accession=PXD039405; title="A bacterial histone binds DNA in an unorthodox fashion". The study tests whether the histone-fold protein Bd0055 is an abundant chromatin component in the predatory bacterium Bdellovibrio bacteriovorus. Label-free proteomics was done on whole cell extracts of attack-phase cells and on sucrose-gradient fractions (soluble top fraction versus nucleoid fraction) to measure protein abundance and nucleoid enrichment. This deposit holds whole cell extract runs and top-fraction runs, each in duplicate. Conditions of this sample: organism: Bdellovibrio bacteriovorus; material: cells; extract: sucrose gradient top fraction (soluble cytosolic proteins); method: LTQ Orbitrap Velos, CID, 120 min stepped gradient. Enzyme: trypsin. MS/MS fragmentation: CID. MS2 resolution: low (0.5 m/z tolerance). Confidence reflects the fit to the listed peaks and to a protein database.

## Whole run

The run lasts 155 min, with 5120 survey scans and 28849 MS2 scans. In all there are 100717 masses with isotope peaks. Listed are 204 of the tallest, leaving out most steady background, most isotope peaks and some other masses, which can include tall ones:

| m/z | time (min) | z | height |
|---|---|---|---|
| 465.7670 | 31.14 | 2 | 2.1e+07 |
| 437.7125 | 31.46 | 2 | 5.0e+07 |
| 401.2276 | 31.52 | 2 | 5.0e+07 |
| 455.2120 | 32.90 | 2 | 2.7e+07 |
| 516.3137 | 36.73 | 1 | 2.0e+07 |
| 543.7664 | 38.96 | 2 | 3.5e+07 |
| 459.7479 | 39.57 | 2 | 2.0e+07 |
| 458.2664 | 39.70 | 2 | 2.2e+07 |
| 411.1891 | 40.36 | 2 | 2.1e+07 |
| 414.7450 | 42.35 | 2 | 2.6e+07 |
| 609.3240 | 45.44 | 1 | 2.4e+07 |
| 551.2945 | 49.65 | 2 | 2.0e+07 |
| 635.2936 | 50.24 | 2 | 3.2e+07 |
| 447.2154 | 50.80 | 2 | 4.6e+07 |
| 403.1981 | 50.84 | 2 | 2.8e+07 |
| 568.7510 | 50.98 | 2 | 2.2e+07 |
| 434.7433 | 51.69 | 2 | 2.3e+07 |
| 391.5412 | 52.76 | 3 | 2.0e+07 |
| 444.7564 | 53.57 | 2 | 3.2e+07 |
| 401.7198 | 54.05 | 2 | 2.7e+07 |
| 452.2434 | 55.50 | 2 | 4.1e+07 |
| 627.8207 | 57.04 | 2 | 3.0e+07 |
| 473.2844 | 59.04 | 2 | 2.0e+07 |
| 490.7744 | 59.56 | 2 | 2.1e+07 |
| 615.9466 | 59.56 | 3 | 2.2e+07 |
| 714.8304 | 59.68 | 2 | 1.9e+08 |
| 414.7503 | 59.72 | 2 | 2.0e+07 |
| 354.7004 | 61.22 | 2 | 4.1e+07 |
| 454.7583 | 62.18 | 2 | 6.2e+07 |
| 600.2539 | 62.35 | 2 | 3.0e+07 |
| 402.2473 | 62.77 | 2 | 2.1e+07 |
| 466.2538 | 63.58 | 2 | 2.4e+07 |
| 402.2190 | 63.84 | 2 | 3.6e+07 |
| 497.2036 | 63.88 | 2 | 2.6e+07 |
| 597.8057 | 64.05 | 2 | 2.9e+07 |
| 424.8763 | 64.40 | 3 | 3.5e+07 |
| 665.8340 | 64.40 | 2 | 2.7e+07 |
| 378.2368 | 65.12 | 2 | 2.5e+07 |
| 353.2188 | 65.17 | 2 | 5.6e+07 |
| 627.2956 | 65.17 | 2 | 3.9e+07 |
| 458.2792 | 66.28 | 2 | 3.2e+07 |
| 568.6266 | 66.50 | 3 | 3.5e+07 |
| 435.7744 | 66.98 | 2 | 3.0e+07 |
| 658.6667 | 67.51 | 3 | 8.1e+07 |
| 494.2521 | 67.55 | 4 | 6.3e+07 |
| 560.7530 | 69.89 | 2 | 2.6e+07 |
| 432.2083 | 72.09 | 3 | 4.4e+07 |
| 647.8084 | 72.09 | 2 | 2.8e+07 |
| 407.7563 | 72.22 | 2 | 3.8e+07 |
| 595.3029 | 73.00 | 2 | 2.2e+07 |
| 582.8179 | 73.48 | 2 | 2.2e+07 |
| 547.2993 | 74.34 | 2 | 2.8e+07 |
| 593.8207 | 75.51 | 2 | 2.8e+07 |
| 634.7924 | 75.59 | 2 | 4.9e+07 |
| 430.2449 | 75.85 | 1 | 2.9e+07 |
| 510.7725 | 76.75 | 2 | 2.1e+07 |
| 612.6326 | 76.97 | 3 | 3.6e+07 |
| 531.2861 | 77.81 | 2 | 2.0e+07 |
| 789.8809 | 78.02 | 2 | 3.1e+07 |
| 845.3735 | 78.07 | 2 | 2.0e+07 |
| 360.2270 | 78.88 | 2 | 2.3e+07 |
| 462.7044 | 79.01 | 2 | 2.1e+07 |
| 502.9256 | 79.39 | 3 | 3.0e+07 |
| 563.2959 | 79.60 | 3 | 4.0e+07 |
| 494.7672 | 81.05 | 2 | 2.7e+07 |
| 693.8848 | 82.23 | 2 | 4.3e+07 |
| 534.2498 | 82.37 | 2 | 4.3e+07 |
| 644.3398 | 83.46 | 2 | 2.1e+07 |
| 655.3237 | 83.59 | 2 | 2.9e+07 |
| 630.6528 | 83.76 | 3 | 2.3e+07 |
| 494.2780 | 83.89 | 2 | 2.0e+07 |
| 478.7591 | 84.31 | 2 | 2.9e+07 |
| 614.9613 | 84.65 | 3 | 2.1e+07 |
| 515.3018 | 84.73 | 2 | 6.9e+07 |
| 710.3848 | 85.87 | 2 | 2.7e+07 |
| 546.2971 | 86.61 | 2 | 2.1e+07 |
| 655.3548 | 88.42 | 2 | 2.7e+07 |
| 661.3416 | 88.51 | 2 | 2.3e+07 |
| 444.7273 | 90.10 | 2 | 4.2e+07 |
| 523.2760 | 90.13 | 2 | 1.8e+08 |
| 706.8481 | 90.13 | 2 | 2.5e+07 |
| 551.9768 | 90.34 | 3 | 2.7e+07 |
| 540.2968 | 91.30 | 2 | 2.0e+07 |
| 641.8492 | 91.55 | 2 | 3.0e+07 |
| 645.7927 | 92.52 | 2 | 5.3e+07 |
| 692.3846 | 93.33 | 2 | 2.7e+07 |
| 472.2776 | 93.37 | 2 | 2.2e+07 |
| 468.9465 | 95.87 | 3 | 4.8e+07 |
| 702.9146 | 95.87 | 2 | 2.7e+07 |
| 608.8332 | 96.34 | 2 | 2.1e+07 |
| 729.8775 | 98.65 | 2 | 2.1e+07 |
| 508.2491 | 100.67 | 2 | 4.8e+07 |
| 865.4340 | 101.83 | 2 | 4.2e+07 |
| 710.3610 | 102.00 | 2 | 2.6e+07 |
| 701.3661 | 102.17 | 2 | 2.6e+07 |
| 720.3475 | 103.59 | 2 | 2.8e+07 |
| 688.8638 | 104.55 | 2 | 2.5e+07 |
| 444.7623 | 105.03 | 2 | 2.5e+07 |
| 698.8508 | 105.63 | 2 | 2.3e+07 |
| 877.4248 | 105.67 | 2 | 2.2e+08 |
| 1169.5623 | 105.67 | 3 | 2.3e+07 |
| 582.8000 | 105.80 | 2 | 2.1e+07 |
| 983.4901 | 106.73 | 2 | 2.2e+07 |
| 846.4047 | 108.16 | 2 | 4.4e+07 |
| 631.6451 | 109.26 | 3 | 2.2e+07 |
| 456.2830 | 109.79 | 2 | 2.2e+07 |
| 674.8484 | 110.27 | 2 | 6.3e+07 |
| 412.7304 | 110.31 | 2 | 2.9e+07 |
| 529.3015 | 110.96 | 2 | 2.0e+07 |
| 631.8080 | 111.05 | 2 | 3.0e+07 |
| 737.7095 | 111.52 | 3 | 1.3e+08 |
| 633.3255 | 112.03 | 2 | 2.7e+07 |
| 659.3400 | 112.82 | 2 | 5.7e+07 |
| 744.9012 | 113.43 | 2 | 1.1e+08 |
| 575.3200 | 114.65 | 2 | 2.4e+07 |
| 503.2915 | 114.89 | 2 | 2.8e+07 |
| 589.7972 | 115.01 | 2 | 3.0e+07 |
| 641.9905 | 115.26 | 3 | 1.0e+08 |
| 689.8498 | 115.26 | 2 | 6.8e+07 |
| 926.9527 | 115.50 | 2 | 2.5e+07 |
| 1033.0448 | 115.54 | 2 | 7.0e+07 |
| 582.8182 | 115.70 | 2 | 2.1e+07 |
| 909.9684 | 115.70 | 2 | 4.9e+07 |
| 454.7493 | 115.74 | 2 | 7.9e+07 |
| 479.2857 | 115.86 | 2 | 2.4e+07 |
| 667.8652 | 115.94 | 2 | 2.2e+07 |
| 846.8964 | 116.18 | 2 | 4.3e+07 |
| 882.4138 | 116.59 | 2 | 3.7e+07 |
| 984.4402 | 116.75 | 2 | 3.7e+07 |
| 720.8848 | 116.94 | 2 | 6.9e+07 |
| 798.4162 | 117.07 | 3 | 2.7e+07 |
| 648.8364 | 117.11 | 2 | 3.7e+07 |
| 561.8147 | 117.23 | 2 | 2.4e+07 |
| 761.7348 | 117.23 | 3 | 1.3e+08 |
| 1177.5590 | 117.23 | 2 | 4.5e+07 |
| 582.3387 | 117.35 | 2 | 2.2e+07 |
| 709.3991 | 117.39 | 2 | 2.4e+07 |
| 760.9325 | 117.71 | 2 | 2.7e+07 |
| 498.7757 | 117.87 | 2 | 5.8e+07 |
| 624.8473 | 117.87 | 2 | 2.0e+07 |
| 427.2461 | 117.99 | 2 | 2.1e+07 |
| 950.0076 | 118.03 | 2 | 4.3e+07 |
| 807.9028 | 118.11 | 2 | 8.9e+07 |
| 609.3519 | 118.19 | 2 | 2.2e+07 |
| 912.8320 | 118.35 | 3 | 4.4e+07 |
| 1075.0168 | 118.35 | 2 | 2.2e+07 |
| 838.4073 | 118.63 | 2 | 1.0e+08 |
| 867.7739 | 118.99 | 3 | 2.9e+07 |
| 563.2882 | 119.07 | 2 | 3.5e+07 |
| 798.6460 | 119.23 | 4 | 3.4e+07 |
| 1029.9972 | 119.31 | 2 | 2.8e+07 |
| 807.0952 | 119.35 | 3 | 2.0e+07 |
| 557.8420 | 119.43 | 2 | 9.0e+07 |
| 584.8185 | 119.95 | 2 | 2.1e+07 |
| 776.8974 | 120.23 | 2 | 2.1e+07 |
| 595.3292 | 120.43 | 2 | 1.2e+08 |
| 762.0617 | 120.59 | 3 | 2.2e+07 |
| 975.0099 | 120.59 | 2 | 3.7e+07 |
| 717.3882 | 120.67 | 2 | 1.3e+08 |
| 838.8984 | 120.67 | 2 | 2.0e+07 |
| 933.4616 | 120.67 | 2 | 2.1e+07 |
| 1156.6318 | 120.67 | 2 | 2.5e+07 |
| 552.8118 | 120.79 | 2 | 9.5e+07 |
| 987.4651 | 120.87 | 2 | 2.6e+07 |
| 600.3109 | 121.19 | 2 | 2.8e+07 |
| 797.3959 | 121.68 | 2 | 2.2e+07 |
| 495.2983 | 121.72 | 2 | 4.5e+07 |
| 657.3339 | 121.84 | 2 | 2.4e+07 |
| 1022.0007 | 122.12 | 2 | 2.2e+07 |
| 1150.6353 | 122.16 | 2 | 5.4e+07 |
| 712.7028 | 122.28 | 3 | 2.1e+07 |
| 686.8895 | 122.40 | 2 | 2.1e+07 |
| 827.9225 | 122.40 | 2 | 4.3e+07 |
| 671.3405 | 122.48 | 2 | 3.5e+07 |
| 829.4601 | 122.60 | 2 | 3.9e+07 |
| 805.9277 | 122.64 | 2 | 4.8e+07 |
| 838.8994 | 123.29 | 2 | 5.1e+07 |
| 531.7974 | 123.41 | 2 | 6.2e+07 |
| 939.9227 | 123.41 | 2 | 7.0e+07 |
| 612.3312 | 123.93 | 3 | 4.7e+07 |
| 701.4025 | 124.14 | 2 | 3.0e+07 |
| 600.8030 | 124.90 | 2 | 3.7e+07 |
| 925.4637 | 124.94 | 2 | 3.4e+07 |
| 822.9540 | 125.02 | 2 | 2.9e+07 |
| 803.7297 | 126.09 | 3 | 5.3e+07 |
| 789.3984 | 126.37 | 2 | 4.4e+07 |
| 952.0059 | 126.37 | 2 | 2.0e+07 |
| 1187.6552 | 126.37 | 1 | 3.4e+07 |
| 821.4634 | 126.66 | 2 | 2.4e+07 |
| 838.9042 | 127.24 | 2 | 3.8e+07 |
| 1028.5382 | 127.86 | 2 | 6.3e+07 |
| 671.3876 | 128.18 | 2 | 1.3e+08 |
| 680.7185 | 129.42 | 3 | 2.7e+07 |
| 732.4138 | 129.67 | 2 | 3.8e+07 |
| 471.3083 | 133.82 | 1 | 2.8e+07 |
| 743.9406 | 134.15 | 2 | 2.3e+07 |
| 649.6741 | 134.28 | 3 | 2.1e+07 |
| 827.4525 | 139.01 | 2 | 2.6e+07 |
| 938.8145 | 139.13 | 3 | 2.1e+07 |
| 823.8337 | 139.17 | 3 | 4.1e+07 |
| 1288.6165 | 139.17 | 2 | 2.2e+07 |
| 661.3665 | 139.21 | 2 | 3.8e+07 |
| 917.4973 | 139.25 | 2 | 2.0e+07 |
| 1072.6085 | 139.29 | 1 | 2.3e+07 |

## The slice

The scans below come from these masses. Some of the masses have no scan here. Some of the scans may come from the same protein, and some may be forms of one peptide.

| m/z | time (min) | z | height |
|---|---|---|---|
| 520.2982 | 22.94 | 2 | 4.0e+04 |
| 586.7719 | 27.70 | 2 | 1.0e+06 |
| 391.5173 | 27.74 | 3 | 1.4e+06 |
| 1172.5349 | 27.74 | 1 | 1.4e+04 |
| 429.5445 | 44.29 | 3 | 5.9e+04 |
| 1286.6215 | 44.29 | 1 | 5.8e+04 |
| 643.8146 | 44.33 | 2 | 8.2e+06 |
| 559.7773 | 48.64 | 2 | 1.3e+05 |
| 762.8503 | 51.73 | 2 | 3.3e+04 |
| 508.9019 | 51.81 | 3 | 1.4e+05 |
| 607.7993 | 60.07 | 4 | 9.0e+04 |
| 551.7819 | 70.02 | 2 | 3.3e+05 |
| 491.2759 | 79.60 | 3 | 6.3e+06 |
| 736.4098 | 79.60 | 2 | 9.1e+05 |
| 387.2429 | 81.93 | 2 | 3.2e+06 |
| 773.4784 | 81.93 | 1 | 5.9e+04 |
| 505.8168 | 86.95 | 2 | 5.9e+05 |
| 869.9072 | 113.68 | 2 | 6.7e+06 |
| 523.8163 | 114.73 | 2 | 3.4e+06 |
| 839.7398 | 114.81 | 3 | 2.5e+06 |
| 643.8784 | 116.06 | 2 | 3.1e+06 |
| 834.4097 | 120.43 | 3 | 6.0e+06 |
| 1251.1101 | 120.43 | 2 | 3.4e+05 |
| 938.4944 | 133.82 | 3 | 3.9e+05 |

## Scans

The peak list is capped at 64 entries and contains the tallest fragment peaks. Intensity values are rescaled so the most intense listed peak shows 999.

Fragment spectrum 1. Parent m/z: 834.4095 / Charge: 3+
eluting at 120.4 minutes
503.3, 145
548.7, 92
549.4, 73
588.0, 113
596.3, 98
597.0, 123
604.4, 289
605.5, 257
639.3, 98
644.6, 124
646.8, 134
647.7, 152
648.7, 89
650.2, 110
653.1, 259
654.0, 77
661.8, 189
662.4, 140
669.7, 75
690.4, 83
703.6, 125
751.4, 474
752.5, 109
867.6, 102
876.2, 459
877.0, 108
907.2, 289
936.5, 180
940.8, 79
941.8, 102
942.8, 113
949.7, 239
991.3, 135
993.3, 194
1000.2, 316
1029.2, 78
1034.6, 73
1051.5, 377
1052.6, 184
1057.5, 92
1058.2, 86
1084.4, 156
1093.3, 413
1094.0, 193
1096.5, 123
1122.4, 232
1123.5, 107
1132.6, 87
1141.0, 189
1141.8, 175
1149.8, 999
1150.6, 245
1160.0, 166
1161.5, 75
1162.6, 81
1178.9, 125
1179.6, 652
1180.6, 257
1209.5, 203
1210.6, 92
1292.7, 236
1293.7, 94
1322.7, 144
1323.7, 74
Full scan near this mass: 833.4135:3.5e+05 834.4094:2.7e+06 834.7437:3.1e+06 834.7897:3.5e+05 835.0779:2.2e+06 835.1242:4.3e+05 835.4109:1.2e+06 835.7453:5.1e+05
Likeliest peptide: GHLDNISNNMLLGADNAFTGEIGK [near certain]
Protein: Aconitate hydratase A (leuC, Q6MJJ3)
Labelled peaks: 1149.8 = b22++; 1179.6 = y12; 751.4 = y7; 876.2 = b17++; 1093.3 = b21++; 1051.5 = y10; 1000.2 = b19++; 604.4 = y6; 1180.6 = y12 iso1; 949.7 = b18++; 1292.7 = y13; 1122.4 = y11; 1209.5 = b11; 661.8 = b12++; 1052.6 = y10 iso1; 936.5 = y9; 503.3 = y5; 1322.7 = b12; 646.8 = y13++; 703.6 = y14++; 1096.5 = b10; 752.5 = y7 iso1; 1123.5 = y11 iso1; 1293.7 = y13 iso1; 1210.6 = b11 iso1; 690.4 = b13++; 1162.6 = y12-NH3; 1323.7 = b12 iso1; 1034.6 = y10-NH3

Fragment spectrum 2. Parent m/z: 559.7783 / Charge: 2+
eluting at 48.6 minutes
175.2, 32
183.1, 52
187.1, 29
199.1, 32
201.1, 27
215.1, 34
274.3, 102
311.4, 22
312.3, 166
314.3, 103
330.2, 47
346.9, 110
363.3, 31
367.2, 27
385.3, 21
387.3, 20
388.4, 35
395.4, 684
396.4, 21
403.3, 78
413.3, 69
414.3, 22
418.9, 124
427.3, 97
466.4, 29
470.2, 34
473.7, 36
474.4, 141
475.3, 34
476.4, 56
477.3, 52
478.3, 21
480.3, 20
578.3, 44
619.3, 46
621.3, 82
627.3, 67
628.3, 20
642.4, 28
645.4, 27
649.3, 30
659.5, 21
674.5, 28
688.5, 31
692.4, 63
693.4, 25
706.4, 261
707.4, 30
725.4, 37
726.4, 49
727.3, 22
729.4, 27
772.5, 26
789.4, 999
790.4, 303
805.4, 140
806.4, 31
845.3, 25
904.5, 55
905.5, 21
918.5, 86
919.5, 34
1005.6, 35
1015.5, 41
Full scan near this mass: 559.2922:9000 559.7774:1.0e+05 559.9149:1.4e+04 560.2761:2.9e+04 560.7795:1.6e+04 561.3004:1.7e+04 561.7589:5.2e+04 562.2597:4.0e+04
Likeliest peptide: LSEPAM[Oxidation]AEVR [near certain]
Protein: Putative oligopeptide transport system ATP-binding protein (appD, Q6ML33)
Labelled peaks: 789.4 = y7; 395.4 = y7++; 790.4 = y7 iso1; 312.3 = b3-H2O; 474.4 = y4; 346.9 = y6++; 274.3 = y2; 427.3 = b4; 918.5 = y8; 621.3 = y5; 403.3 = y3; 627.3 = b6-H2O; 692.4 = y6; 183.1 = b2-H2O; 330.2 = b3; 1005.6 = y9; 475.3 = y4 iso1; 919.5 = y8 iso1; 175.2 = y1; 674.5 = y6-H2O; 201.1 = b2; 645.4 = b6; 772.5 = y7-NH3; 693.4 = y6 iso1; 385.3 = y3-H2O; 628.3 = b6-H2O iso1; 480.3 = b5-H2O

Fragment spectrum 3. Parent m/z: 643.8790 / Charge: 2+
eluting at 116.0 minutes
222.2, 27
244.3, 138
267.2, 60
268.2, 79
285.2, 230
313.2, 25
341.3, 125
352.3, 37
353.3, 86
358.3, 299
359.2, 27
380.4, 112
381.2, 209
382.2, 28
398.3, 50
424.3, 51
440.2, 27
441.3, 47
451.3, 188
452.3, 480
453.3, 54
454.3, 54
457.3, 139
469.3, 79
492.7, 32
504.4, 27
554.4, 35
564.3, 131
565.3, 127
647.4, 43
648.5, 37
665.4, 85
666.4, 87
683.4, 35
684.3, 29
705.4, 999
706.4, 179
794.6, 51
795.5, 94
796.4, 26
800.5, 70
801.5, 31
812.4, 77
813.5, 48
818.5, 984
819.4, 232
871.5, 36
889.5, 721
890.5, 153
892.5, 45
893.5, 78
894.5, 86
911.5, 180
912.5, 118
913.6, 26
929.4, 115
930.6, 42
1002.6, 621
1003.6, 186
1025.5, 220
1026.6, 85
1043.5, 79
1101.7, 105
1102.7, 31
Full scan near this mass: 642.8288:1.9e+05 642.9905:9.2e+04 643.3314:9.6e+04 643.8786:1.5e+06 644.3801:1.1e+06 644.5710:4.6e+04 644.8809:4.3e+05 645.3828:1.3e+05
Likeliest peptide: QGVLALTFVNPK [near certain]
Protein: Aconitate hydratase A (leuC, Q6MJJ3)
Labelled peaks: 705.4 = y6; 818.5 = y7; 889.5 = y8; 1002.6 = y9; 452.3 = b5-NH3; 358.3 = y3; 819.4 = y7 iso1; 285.2 = b3; 1025.5 = b10-H2O; 381.2 = b4-NH3; 451.3 = b5-H2O; 1003.6 = y9 iso1; 911.5 = b9-H2O; 706.4 = y6 iso1; 890.5 = y8 iso1; 457.3 = y4; 244.3 = y2; 564.3 = b6-H2O; 341.3 = y3-NH3; 912.5 = b9-H2O iso1; 929.4 = b9; 380.4 = b4-H2O; 1101.7 = y10; 666.4 = b7-NH3; 353.3 = y6++; 665.4 = b7-H2O; 469.3 = b5; 1043.5 = b10; 268.2 = b3-NH3; 812.4 = b8-H2O; 800.5 = y7-H2O; 267.2 = b3-H2O; 453.3 = b5-NH3 iso1; 398.3 = b4; 441.3 = a5; 930.6 = b9 iso1; 871.5 = y8-H2O; 683.4 = b7; 554.4 = a6; 1102.7 = y10 iso1; 382.2 = b4-NH3 iso1; 440.2 = y4-NH3; 359.2 = y3 iso1

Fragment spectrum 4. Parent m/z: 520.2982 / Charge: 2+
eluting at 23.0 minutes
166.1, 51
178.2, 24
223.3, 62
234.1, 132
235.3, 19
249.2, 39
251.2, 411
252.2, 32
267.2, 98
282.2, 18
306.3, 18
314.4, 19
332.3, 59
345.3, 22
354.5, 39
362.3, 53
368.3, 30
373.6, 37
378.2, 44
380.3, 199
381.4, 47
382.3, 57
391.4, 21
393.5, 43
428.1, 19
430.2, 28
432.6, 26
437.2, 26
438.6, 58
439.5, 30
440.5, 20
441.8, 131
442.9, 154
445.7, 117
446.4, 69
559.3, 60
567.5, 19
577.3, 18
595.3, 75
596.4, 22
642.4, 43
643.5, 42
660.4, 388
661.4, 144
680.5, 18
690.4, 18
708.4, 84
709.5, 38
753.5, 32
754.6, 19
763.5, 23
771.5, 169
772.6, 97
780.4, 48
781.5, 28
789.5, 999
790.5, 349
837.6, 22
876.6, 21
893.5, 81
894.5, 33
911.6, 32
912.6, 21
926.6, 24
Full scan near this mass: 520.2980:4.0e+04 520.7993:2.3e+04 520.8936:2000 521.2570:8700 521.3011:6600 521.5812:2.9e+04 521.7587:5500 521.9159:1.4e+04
Likeliest peptide: IHETNLK[Carbamidomethyl]K [very likely]
Protein: Aconitate hydratase A (leuC, Q6MJJ3)
Labelled peaks: 789.5 = y6; 251.2 = b2; 660.4 = y5; 790.5 = y6 iso1; 380.3 = b3; 771.5 = y6-H2O; 661.4 = y5 iso1; 772.6 = y6-H2O iso1; 708.4 = b6; 893.5 = b7; 595.3 = b5; 223.3 = a2; 559.3 = y4; 332.3 = y2; 362.3 = b3-H2O; 381.4 = b3 iso1; 642.4 = y5-H2O; 709.5 = b6 iso1; 894.5 = b7 iso1; 926.6 = y7; 596.4 = b5 iso1; 690.4 = b6-H2O; 577.3 = b5-H2O

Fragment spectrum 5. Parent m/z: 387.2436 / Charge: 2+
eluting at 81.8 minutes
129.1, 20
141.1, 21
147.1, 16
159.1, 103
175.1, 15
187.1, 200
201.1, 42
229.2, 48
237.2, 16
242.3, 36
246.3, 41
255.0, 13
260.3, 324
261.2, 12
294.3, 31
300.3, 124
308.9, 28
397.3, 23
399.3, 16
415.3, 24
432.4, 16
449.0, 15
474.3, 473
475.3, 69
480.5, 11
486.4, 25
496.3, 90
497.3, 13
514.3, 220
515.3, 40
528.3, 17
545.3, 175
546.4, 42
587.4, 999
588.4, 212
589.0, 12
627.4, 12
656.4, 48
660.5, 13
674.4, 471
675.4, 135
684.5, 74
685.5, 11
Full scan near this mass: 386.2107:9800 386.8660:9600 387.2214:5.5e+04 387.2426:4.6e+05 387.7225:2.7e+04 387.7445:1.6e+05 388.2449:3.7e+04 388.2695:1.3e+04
Likeliest peptide: VSLVDLK [very likely]
Protein: Aconitate hydratase A (leuC, Q6MJJ3)
Labelled peaks: 587.4 = y5; 474.3 = y4; 674.4 = y6; 260.3 = y2; 514.3 = b5; 588.4 = y5 iso1; 187.1 = b2; 675.4 = y6 iso1; 300.3 = b3; 159.1 = a2; 496.3 = b5-H2O; 475.3 = y4 iso1; 656.4 = y6-H2O; 515.3 = b5 iso1; 242.3 = y2-H2O; 294.3 = y5++; 486.4 = a5; 129.1 = y1-H2O; 147.1 = y1; 497.3 = b5-H2O iso1; 627.4 = b6

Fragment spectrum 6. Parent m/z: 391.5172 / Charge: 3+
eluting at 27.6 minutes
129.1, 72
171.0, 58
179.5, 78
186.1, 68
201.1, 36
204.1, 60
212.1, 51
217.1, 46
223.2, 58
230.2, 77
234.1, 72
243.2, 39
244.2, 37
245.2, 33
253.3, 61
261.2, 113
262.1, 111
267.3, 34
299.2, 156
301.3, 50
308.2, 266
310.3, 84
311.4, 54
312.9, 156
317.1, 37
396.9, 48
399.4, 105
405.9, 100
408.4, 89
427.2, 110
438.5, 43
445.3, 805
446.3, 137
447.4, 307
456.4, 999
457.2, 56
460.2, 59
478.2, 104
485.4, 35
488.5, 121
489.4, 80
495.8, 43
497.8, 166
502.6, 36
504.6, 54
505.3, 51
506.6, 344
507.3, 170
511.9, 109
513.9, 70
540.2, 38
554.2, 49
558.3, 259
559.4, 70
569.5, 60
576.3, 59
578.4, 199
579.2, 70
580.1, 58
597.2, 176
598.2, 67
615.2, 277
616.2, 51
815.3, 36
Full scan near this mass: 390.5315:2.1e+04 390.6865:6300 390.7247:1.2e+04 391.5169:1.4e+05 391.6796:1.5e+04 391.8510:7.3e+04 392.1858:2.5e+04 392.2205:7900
Likeliest peptide: C[Carbamidomethyl]TTDHISPGGK [near certain]
Protein: Aconitate hydratase A (leuC, Q6MJJ3)
Labelled peaks: 456.4 = y9++; 445.3 = y5; 506.6 = y10++; 447.4 = y9-H2O++; 615.2 = b5; 308.2 = b5++; 558.3 = y6; 597.2 = b5-H2O; 497.8 = y10-H2O++; 446.3 = y5 iso1; 261.2 = y3; 427.2 = y5-H2O; 399.4 = b7-H2O++; 478.2 = b4; 405.9 = y8++; 408.4 = b7++; 234.1 = a2; 129.1 = y1-H2O; 559.4 = y6 iso1; 513.9 = b10++; 186.1 = y2-H2O; 598.2 = b5-H2O iso1; 204.1 = y2; 460.2 = b4-H2O; 223.2 = y5++; 616.2 = b5 iso1; 815.3 = b7; 485.4 = b9++

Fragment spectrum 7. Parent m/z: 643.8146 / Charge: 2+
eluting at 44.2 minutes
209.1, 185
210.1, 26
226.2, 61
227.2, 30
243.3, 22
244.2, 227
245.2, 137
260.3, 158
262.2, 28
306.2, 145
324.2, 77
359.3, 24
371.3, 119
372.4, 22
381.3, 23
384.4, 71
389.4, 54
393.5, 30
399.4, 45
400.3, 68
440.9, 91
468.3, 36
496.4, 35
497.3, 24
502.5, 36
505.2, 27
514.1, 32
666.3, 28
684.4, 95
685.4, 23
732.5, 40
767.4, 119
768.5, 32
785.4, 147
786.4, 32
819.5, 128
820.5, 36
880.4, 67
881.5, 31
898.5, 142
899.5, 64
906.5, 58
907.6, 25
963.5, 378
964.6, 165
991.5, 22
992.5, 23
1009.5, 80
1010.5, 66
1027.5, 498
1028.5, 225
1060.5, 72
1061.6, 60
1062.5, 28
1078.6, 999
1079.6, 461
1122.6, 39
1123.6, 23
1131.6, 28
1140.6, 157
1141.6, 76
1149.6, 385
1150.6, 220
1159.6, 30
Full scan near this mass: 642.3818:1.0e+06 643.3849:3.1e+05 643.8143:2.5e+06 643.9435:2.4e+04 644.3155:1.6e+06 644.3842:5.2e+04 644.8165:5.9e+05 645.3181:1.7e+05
Likeliest peptide: HADGSSETIELK [near certain]
Protein: Aconitate hydratase A (leuC, Q6MJJ3)
Labelled peaks: 1078.6 = y10; 1027.5 = b10; 1079.6 = y10 iso1; 1149.6 = y11; 963.5 = y9; 1028.5 = b10 iso1; 1150.6 = y11 iso1; 209.1 = b2; 964.6 = y9 iso1; 260.3 = y2; 1140.6 = b11; 785.4 = b8; 306.2 = b3-H2O; 898.5 = b9; 819.5 = y7; 767.4 = b8-H2O; 371.3 = y3-H2O; 684.4 = b7; 440.9 = b9-H2O++; 1009.5 = b10-H2O; 324.2 = b3; 1141.6 = b11 iso1; 1060.5 = y10-H2O; 880.4 = b9-H2O; 899.5 = b9 iso1; 906.5 = y8; 389.4 = y3; 732.5 = y6; 1122.6 = b11-H2O; 820.5 = y7 iso1; 502.5 = y4; 468.3 = b5; 768.5 = b8-H2O iso1; 786.4 = b8 iso1; 881.5 = b9-H2O iso1; 666.3 = b7-H2O; 1131.6 = y11-H2O; 907.6 = y8 iso1; 685.4 = b7 iso1; 381.3 = b4; 1123.6 = b11-H2O iso1; 243.3 = y2-NH3; 372.4 = y3-H2O iso1

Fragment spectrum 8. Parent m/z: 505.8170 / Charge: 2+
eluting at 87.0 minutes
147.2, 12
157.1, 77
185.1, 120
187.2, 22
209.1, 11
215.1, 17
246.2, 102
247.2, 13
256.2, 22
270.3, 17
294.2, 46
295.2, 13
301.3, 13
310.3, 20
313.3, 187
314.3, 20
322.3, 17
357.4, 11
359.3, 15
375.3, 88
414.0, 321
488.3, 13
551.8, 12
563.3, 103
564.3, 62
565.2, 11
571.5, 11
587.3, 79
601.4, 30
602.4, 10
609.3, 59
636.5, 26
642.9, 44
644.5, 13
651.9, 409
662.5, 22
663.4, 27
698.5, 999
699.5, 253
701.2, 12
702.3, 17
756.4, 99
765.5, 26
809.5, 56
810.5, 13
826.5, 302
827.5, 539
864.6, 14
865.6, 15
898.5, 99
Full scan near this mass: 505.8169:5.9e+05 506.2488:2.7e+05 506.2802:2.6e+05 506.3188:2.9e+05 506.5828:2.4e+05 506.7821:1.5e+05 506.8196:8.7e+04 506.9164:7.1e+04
Likeliest peptide: AIQPILEVK [near certain]
Protein: Putative oligopeptide transport system ATP-binding protein (appD, Q6ML33)
Labelled peaks: 698.5 = y6; 414.0 = y7++; 826.5 = y7; 699.5 = y6 iso1; 313.3 = b3; 185.1 = b2; 246.2 = y2; 375.3 = y3; 157.1 = a2; 809.5 = y7-NH3; 601.4 = y5; 765.5 = b7; 636.5 = b6; 810.5 = y7-NH3 iso1; 602.4 = y5 iso1

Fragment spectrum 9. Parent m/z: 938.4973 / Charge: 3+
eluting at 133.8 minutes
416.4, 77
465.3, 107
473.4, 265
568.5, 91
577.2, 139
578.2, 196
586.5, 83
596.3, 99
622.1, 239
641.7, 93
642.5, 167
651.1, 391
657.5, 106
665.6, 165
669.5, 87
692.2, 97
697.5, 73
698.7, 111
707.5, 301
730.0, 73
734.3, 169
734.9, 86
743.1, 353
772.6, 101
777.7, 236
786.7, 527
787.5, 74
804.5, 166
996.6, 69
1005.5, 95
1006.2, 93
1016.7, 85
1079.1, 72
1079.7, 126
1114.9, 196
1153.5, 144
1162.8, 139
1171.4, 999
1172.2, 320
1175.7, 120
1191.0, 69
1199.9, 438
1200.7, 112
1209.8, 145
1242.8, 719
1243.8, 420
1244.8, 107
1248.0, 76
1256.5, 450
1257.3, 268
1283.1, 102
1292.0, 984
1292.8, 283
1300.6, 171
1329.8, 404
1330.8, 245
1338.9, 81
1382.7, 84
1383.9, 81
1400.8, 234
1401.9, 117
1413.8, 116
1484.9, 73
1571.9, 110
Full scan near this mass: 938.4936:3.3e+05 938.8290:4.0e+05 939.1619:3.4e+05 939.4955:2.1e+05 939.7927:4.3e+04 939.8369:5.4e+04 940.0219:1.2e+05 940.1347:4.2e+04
Likeliest peptide: ARNDANPETLAFIASPEIVM[Oxidation]ALGLAGR [near certain]
Protein: Aconitate hydratase A (leuC, Q6MJJ3)
Labelled peaks: 1171.4 = b22++; 1292.0 = b25++; 1242.8 = y12; 786.7 = b15++; 1256.5 = b24++; 1199.9 = b23++; 1243.8 = y12 iso1; 1329.8 = y13; 651.1 = b12++; 743.1 = b14++; 707.5 = b13++; 473.4 = y5; 1330.8 = y13 iso1; 622.1 = y12++; 777.7 = b15-H2O++; 1400.8 = y14; 1114.9 = b21++; 1300.6 = b12; 804.5 = y8; 665.6 = y13++; 1153.5 = b11; 1401.9 = y14 iso1; 1413.8 = b13; 1571.9 = b15; 657.5 = y7; 1005.5 = b19++; 568.5 = y6-H2O or b11-H2O++; 1016.7 = y10; 586.5 = y6; 416.4 = y4; 1484.9 = b14; 1079.1 = b20++; 996.6 = b19-H2O++; 1191.0 = b23-H2O++

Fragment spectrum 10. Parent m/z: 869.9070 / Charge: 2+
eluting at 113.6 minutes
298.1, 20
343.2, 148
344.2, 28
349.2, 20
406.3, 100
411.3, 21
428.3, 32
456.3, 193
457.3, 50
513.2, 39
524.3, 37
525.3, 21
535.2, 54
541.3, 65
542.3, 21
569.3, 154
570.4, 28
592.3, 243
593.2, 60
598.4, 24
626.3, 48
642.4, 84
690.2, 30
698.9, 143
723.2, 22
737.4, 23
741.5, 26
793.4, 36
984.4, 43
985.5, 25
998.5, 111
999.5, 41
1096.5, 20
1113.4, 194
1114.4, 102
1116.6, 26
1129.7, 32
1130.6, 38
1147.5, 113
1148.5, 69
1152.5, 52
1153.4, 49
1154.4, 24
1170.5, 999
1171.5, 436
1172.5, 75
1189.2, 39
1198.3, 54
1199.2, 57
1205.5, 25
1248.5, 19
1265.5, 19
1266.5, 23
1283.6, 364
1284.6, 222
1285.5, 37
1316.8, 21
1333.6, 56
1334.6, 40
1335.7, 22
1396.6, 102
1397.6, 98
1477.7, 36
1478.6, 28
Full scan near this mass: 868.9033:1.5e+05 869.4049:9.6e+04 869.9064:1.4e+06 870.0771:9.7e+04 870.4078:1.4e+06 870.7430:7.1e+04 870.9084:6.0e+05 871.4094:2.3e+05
Likeliest peptide: GWVIIGDENYGEGSSR [near certain]
Protein: Aconitate hydratase A (leuC, Q6MJJ3)
Labelled peaks: 1170.5 = y11; 1171.5 = y11 iso1; 1283.6 = y12; 592.3 = y6; 1284.6 = y12 iso1; 1113.4 = y10; 456.3 = b4; 569.3 = b5; 343.2 = b3; 698.9 = y13++; 1147.5 = b10; 998.5 = y9; 1396.6 = y13; 1114.4 = y10 iso1; 406.3 = y4; 1397.6 = y13 iso1; 642.4 = y12++; 1148.5 = b10 iso1; 541.3 = a5; 593.2 = y6 iso1; 1333.6 = b12; 535.2 = y5; 1152.5 = y11-H2O; 457.3 = b4 iso1; 626.3 = b6; 984.4 = b9; 999.5 = y9 iso1; 1334.6 = b12 iso1; 1130.6 = b10-NH3; 1129.7 = b10-H2O; 428.3 = a4; 570.4 = b5 iso1; 741.5 = b7; 985.5 = b9 iso1; 598.4 = a6; 1266.5 = y12-NH3; 349.2 = y3; 1096.5 = y10-NH3; 1265.5 = y12-H2O

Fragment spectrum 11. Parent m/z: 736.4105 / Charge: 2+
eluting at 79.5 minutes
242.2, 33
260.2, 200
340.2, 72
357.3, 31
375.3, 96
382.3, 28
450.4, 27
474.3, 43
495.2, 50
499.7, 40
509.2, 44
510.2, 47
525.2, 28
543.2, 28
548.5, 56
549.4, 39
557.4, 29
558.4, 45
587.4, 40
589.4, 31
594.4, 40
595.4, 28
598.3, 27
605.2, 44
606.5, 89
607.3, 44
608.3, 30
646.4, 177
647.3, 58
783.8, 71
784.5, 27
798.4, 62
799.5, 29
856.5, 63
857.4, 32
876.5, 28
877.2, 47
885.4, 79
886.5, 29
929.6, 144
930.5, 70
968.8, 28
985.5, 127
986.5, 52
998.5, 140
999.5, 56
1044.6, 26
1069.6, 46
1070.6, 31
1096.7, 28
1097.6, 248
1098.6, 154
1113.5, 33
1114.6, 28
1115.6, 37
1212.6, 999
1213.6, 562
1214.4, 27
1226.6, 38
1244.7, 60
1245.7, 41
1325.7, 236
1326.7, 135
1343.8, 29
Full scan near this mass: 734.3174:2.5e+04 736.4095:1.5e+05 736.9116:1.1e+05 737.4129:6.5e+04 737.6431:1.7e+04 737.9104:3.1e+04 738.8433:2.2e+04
Compared with scan 5, this peptide measures about 698.33 Da heavier. Shared peaks include scan 5's y2, y4 and y5. Moved by the same mass: scan 5's b2 to 885.4 (b8 here), b3 to 998.5 (b9 here), b5 to 1212.6 (b11 here), b6 to 1325.7 (b12 here).
Likeliest peptide: VQEADRVSLVDLK [near certain]
Protein: Aconitate hydratase A (leuC, Q6MJJ3)
Labelled peaks: 1212.6 = b11; 1213.6 = b11 iso1; 1097.6 = b10; 1325.7 = b12; 260.2 = y2; 1098.6 = b10 iso1; 929.6 = y8; 998.5 = b9; 1326.7 = b12 iso1; 375.3 = y3; 885.4 = b8; 340.2 = b3-NH3; 930.5 = y8 iso1; 798.4 = b7; 1244.7 = y11; 999.5 = b9 iso1; 1069.6 = a10; 558.4 = y10++; 474.3 = y4; 1245.7 = y11 iso1; 587.4 = y5; 1226.6 = y11-H2O; 1115.6 = y10; 242.2 = y2-H2O; 886.5 = b8 iso1; 799.5 = b7 iso1; 543.2 = b5; 525.2 = b5-H2O; 1044.6 = y9

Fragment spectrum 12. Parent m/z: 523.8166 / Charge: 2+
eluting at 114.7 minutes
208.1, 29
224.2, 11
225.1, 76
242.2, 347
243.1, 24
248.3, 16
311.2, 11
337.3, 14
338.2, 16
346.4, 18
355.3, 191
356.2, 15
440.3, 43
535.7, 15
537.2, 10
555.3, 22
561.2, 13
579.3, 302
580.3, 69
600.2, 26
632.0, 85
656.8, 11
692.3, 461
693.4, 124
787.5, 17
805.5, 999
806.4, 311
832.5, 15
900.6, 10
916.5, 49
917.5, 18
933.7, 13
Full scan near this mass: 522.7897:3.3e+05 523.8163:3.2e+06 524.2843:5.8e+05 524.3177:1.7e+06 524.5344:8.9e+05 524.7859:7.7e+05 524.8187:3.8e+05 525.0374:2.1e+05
Likeliest peptide: LQLLSPFTK [near certain]
Protein: Aconitate hydratase A (leuC, Q6MJJ3)
Labelled peaks: 805.5 = y7; 692.3 = y6; 242.2 = b2; 806.4 = y7 iso1; 579.3 = y5; 355.3 = b3; 693.4 = y6 iso1; 225.1 = b2-NH3; 580.3 = y5 iso1; 916.5 = y8-NH3; 440.3 = a4; 555.3 = b5; 917.5 = y8-NH3 iso1; 356.2 = b3 iso1

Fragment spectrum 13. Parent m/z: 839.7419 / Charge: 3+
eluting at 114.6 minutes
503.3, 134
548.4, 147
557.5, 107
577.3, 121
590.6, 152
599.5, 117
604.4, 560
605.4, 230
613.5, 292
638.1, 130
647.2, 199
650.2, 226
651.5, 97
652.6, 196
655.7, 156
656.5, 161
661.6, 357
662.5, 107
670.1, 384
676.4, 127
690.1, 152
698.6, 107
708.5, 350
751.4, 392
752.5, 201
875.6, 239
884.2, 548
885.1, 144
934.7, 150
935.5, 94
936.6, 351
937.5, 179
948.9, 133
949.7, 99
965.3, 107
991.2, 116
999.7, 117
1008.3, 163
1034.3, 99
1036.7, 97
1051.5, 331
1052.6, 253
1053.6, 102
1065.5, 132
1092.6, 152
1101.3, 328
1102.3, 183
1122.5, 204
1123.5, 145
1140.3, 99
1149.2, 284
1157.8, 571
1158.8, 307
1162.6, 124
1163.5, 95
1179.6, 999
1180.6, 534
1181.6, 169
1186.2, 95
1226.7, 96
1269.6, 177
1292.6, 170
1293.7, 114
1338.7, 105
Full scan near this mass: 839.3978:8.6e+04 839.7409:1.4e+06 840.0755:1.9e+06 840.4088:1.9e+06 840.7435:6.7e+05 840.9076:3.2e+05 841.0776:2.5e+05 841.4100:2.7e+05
Against scan 1, the neutral mass is about 16.00 Da heavier. Shared peaks include scan 1's y5, y6, y7, y9, y10, y11, y12 and y13. Moved by the same mass, divided by the ion's charge: scan 1's b12 to 1338.7, b12++ to 670.1, b13++ to 698.6, b17++ to 884.2, b19++ to 1008.3.
Likeliest peptide: GHLDNISNNM[Oxidation]LLGADNAFTGEIGK [near certain]
Protein: Aconitate hydratase A (leuC, Q6MJJ3)
Labelled peaks: 1179.6 = y12; 1157.8 = b22++; 604.4 = y6; 884.2 = b17++; 1180.6 = y12 iso1; 751.4 = y7; 670.1 = b12++; 936.6 = y9; 1051.5 = y10; 1101.3 = b21++; 613.5 = b11++; 1052.6 = y10 iso1; 605.4 = y6 iso1; 1122.5 = y11; 752.5 = y7 iso1; 937.5 = y9 iso1; 1292.6 = y13; 1008.3 = b19++; 590.6 = y12++; 934.7 = y18++; 1123.5 = y11 iso1; 503.3 = y5; 991.2 = y19++; 1293.7 = y13 iso1; 698.6 = b13++; 1338.7 = b12; 1036.7 = b20++; 1186.2 = b23++

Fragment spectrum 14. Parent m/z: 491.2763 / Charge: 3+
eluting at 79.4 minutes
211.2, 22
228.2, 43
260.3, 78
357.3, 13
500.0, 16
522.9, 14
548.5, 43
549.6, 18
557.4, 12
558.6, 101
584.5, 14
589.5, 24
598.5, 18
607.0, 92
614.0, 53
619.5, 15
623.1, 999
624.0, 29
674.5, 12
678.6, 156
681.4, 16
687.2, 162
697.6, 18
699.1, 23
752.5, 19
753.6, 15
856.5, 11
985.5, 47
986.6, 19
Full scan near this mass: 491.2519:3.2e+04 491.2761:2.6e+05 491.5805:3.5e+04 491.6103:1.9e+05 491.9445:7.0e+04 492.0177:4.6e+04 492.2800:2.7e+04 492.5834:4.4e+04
Likeliest peptide: VQEADRVSLVDLK [near certain]
Protein: Aconitate hydratase A (leuC, Q6MJJ3)
Labelled peaks: 623.1 = y11++; 687.2 = y12++; 558.6 = y10++; 607.0 = b11++; 260.3 = y2; 614.0 = y11-H2O++; 228.2 = b2; 699.1 = b6; 211.2 = b2-NH3; 674.5 = y6

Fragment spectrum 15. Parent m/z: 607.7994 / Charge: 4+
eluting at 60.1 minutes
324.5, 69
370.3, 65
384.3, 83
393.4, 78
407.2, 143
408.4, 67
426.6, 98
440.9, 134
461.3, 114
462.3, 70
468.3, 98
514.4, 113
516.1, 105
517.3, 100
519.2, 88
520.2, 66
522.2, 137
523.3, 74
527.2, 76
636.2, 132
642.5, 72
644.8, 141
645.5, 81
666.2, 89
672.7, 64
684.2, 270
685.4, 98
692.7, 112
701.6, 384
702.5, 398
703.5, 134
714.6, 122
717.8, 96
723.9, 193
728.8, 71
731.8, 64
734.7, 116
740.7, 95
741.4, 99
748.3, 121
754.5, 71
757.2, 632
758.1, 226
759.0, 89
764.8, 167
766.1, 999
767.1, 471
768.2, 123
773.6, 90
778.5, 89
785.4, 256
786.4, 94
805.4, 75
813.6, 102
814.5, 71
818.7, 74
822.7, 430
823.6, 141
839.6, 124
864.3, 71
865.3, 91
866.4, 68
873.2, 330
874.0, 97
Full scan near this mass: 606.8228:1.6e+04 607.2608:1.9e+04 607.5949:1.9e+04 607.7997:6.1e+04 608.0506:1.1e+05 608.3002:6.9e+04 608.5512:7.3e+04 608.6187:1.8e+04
Against scan 7, this peptide measures about 1141.55 Da heavier. Recurring here: that scan's b5, b7 and b8.
Likeliest peptide: HADGSSETIELK[Carbamidomethyl]HTYNAEQLK [toss-up]; HADGSSETIELKH[Carbamidomethyl]TYNAEQLK [long shot]
Positional isomers that this scan does not fully resolve.
Protein: Aconitate hydratase A (leuC, Q6MJJ3), if the peptide is right
Labelled peaks for the leading candidate: 766.1 = y12++; 822.7 = y13++; 702.5 = y6; 701.6 = y11++; 873.2 = y14++; 684.2 = b7; 785.4 = b8; 644.8 = y10++; 703.5 = y6 iso1; 514.4 = b10++; 685.4 = b7 iso1; 468.3 = b5; 786.4 = b8 iso1; 865.3 = y7; 666.2 = b7-H2O; 393.4 = b8++; 370.3 = y3-H2O

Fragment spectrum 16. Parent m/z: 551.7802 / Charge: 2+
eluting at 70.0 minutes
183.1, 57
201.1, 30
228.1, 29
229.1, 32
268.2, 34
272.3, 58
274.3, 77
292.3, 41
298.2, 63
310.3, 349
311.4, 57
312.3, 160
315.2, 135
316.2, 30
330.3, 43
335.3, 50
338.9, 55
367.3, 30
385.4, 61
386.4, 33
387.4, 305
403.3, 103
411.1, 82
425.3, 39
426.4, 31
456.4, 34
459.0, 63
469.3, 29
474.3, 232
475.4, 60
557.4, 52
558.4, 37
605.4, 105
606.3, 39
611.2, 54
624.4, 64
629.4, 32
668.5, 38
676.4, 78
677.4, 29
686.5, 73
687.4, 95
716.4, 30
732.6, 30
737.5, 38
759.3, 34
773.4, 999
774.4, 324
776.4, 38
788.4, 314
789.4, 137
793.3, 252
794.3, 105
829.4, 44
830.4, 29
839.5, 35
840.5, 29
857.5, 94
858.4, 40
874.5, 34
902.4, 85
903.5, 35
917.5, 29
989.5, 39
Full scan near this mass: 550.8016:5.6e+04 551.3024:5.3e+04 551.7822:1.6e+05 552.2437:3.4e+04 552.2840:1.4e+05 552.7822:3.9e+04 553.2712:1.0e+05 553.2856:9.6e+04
Compared with scan 2, this peptide measures about 16.00 Da lighter. Recurring here: that scan's b2, b3, y2, y3 and y4. Moved by the same mass, divided by the ion's charge: that scan's b6 to 629.4, y5 to 605.4, y6 to 676.4, y7 to 773.4, y7++ to 387.4.
Likeliest peptide: LSEPAMAEVR [near certain]
Protein: Putative oligopeptide transport system ATP-binding protein (appD, Q6ML33)
Labelled peaks: 773.4 = y7; 774.4 = y7 iso1; 387.4 = y7++; 474.3 = y4; 312.3 = b3-H2O; 605.4 = y5; 403.3 = y3; 902.4 = y8; 676.4 = y6; 274.3 = y2; 475.4 = y4 iso1; 183.1 = b2-H2O; 829.4 = b8; 330.3 = b3; 989.5 = y9; 606.3 = y5 iso1; 903.5 = y8 iso1; 456.4 = y4-H2O; 629.4 = b6; 201.1 = b2; 830.4 = b8 iso1; 677.4 = y6 iso1

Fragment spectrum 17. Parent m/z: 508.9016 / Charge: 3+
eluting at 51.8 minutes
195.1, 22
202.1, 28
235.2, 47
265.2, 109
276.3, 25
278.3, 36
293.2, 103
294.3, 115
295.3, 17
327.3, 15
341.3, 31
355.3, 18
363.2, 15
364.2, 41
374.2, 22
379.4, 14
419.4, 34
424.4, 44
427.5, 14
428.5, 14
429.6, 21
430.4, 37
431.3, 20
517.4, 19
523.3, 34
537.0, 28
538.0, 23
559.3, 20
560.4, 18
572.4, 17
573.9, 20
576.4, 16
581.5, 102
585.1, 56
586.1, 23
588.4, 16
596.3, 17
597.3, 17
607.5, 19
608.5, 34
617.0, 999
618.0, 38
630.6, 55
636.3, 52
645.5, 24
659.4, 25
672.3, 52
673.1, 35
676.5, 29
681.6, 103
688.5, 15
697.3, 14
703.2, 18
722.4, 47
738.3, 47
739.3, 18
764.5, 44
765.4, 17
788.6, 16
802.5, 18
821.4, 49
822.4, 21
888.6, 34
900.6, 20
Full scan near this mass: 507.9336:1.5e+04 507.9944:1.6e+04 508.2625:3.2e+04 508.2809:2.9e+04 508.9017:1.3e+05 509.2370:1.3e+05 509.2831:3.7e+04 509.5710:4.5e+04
Likeliest peptide: YEAYPHQLSGGM[Oxidation]R [near certain]
Protein: Putative oligopeptide transport system ATP-binding protein (appD, Q6ML33)
Labelled peaks: 617.0 = y11++; 265.2 = a2; 681.6 = y12++; 293.2 = b2; 581.5 = y10++; 636.3 = y6; 764.5 = y7; 364.2 = b3; 523.3 = y5; 573.9 = b10++; 765.4 = y7 iso1

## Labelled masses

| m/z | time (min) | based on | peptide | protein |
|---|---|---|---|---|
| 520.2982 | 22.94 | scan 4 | IHETNLK[Carbamidomethyl]K | leuC |
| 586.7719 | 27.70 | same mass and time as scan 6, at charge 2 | C[Carbamidomethyl]TTDHISPGGK | leuC |
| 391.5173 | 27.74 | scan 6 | C[Carbamidomethyl]TTDHISPGGK | leuC |
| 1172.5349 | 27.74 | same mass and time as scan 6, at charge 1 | C[Carbamidomethyl]TTDHISPGGK | leuC |
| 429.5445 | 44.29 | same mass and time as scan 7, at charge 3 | HADGSSETIELK | leuC |
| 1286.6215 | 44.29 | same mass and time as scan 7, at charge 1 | HADGSSETIELK | leuC |
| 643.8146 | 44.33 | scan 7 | HADGSSETIELK | leuC |
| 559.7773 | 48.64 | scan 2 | LSEPAM[Oxidation]AEVR | appD |
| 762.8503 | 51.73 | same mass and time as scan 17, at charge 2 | YEAYPHQLSGGM[Oxidation]R | appD |
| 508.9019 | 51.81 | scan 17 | YEAYPHQLSGGM[Oxidation]R | appD |
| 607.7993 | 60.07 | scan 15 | HADGSSETIELK[Carbamidomethyl]HTYNAEQLK (uncertain) | leuC, if the peptide is right |
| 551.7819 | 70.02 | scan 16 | LSEPAMAEVR | appD |
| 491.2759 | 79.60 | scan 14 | VQEADRVSLVDLK | leuC |
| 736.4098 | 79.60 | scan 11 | VQEADRVSLVDLK | leuC |
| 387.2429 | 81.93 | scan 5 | VSLVDLK | leuC |
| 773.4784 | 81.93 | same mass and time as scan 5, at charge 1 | VSLVDLK | leuC |
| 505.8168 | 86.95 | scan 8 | AIQPILEVK | appD |
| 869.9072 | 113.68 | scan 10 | GWVIIGDENYGEGSSR | leuC |
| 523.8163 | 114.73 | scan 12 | LQLLSPFTK | leuC |
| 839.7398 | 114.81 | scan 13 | GHLDNISNNM[Oxidation]LLGADNAFTGEIGK | leuC |
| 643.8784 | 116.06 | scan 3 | QGVLALTFVNPK | leuC |
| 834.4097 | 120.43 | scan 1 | GHLDNISNNMLLGADNAFTGEIGK | leuC |
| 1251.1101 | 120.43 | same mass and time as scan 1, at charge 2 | GHLDNISNNMLLGADNAFTGEIGK | leuC |
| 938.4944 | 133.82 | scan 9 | ARNDANPETLAFIASPEIVM[Oxidation]ALGLAGR | leuC |

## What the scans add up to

- Scans 1, 3, 4, 5, 6, 7, 9, 10, 11, 12, 13 and 14: 10 peptides of Aconitate hydratase A (leuC, Q6MJJ3). These scans cover residues 455-481, 539-547, 566-576, 582-605, 630-645, 668-687, 692-704 and 718-729 of its 752 residues. Scan 15 may belong here too.
- Scans 2, 8, 16 and 17: 3 peptides of Putative oligopeptide transport system ATP-binding protein (appD, Q6ML33). These scans cover residues 2-10, 81-90 and 150-162 of its 322 residues.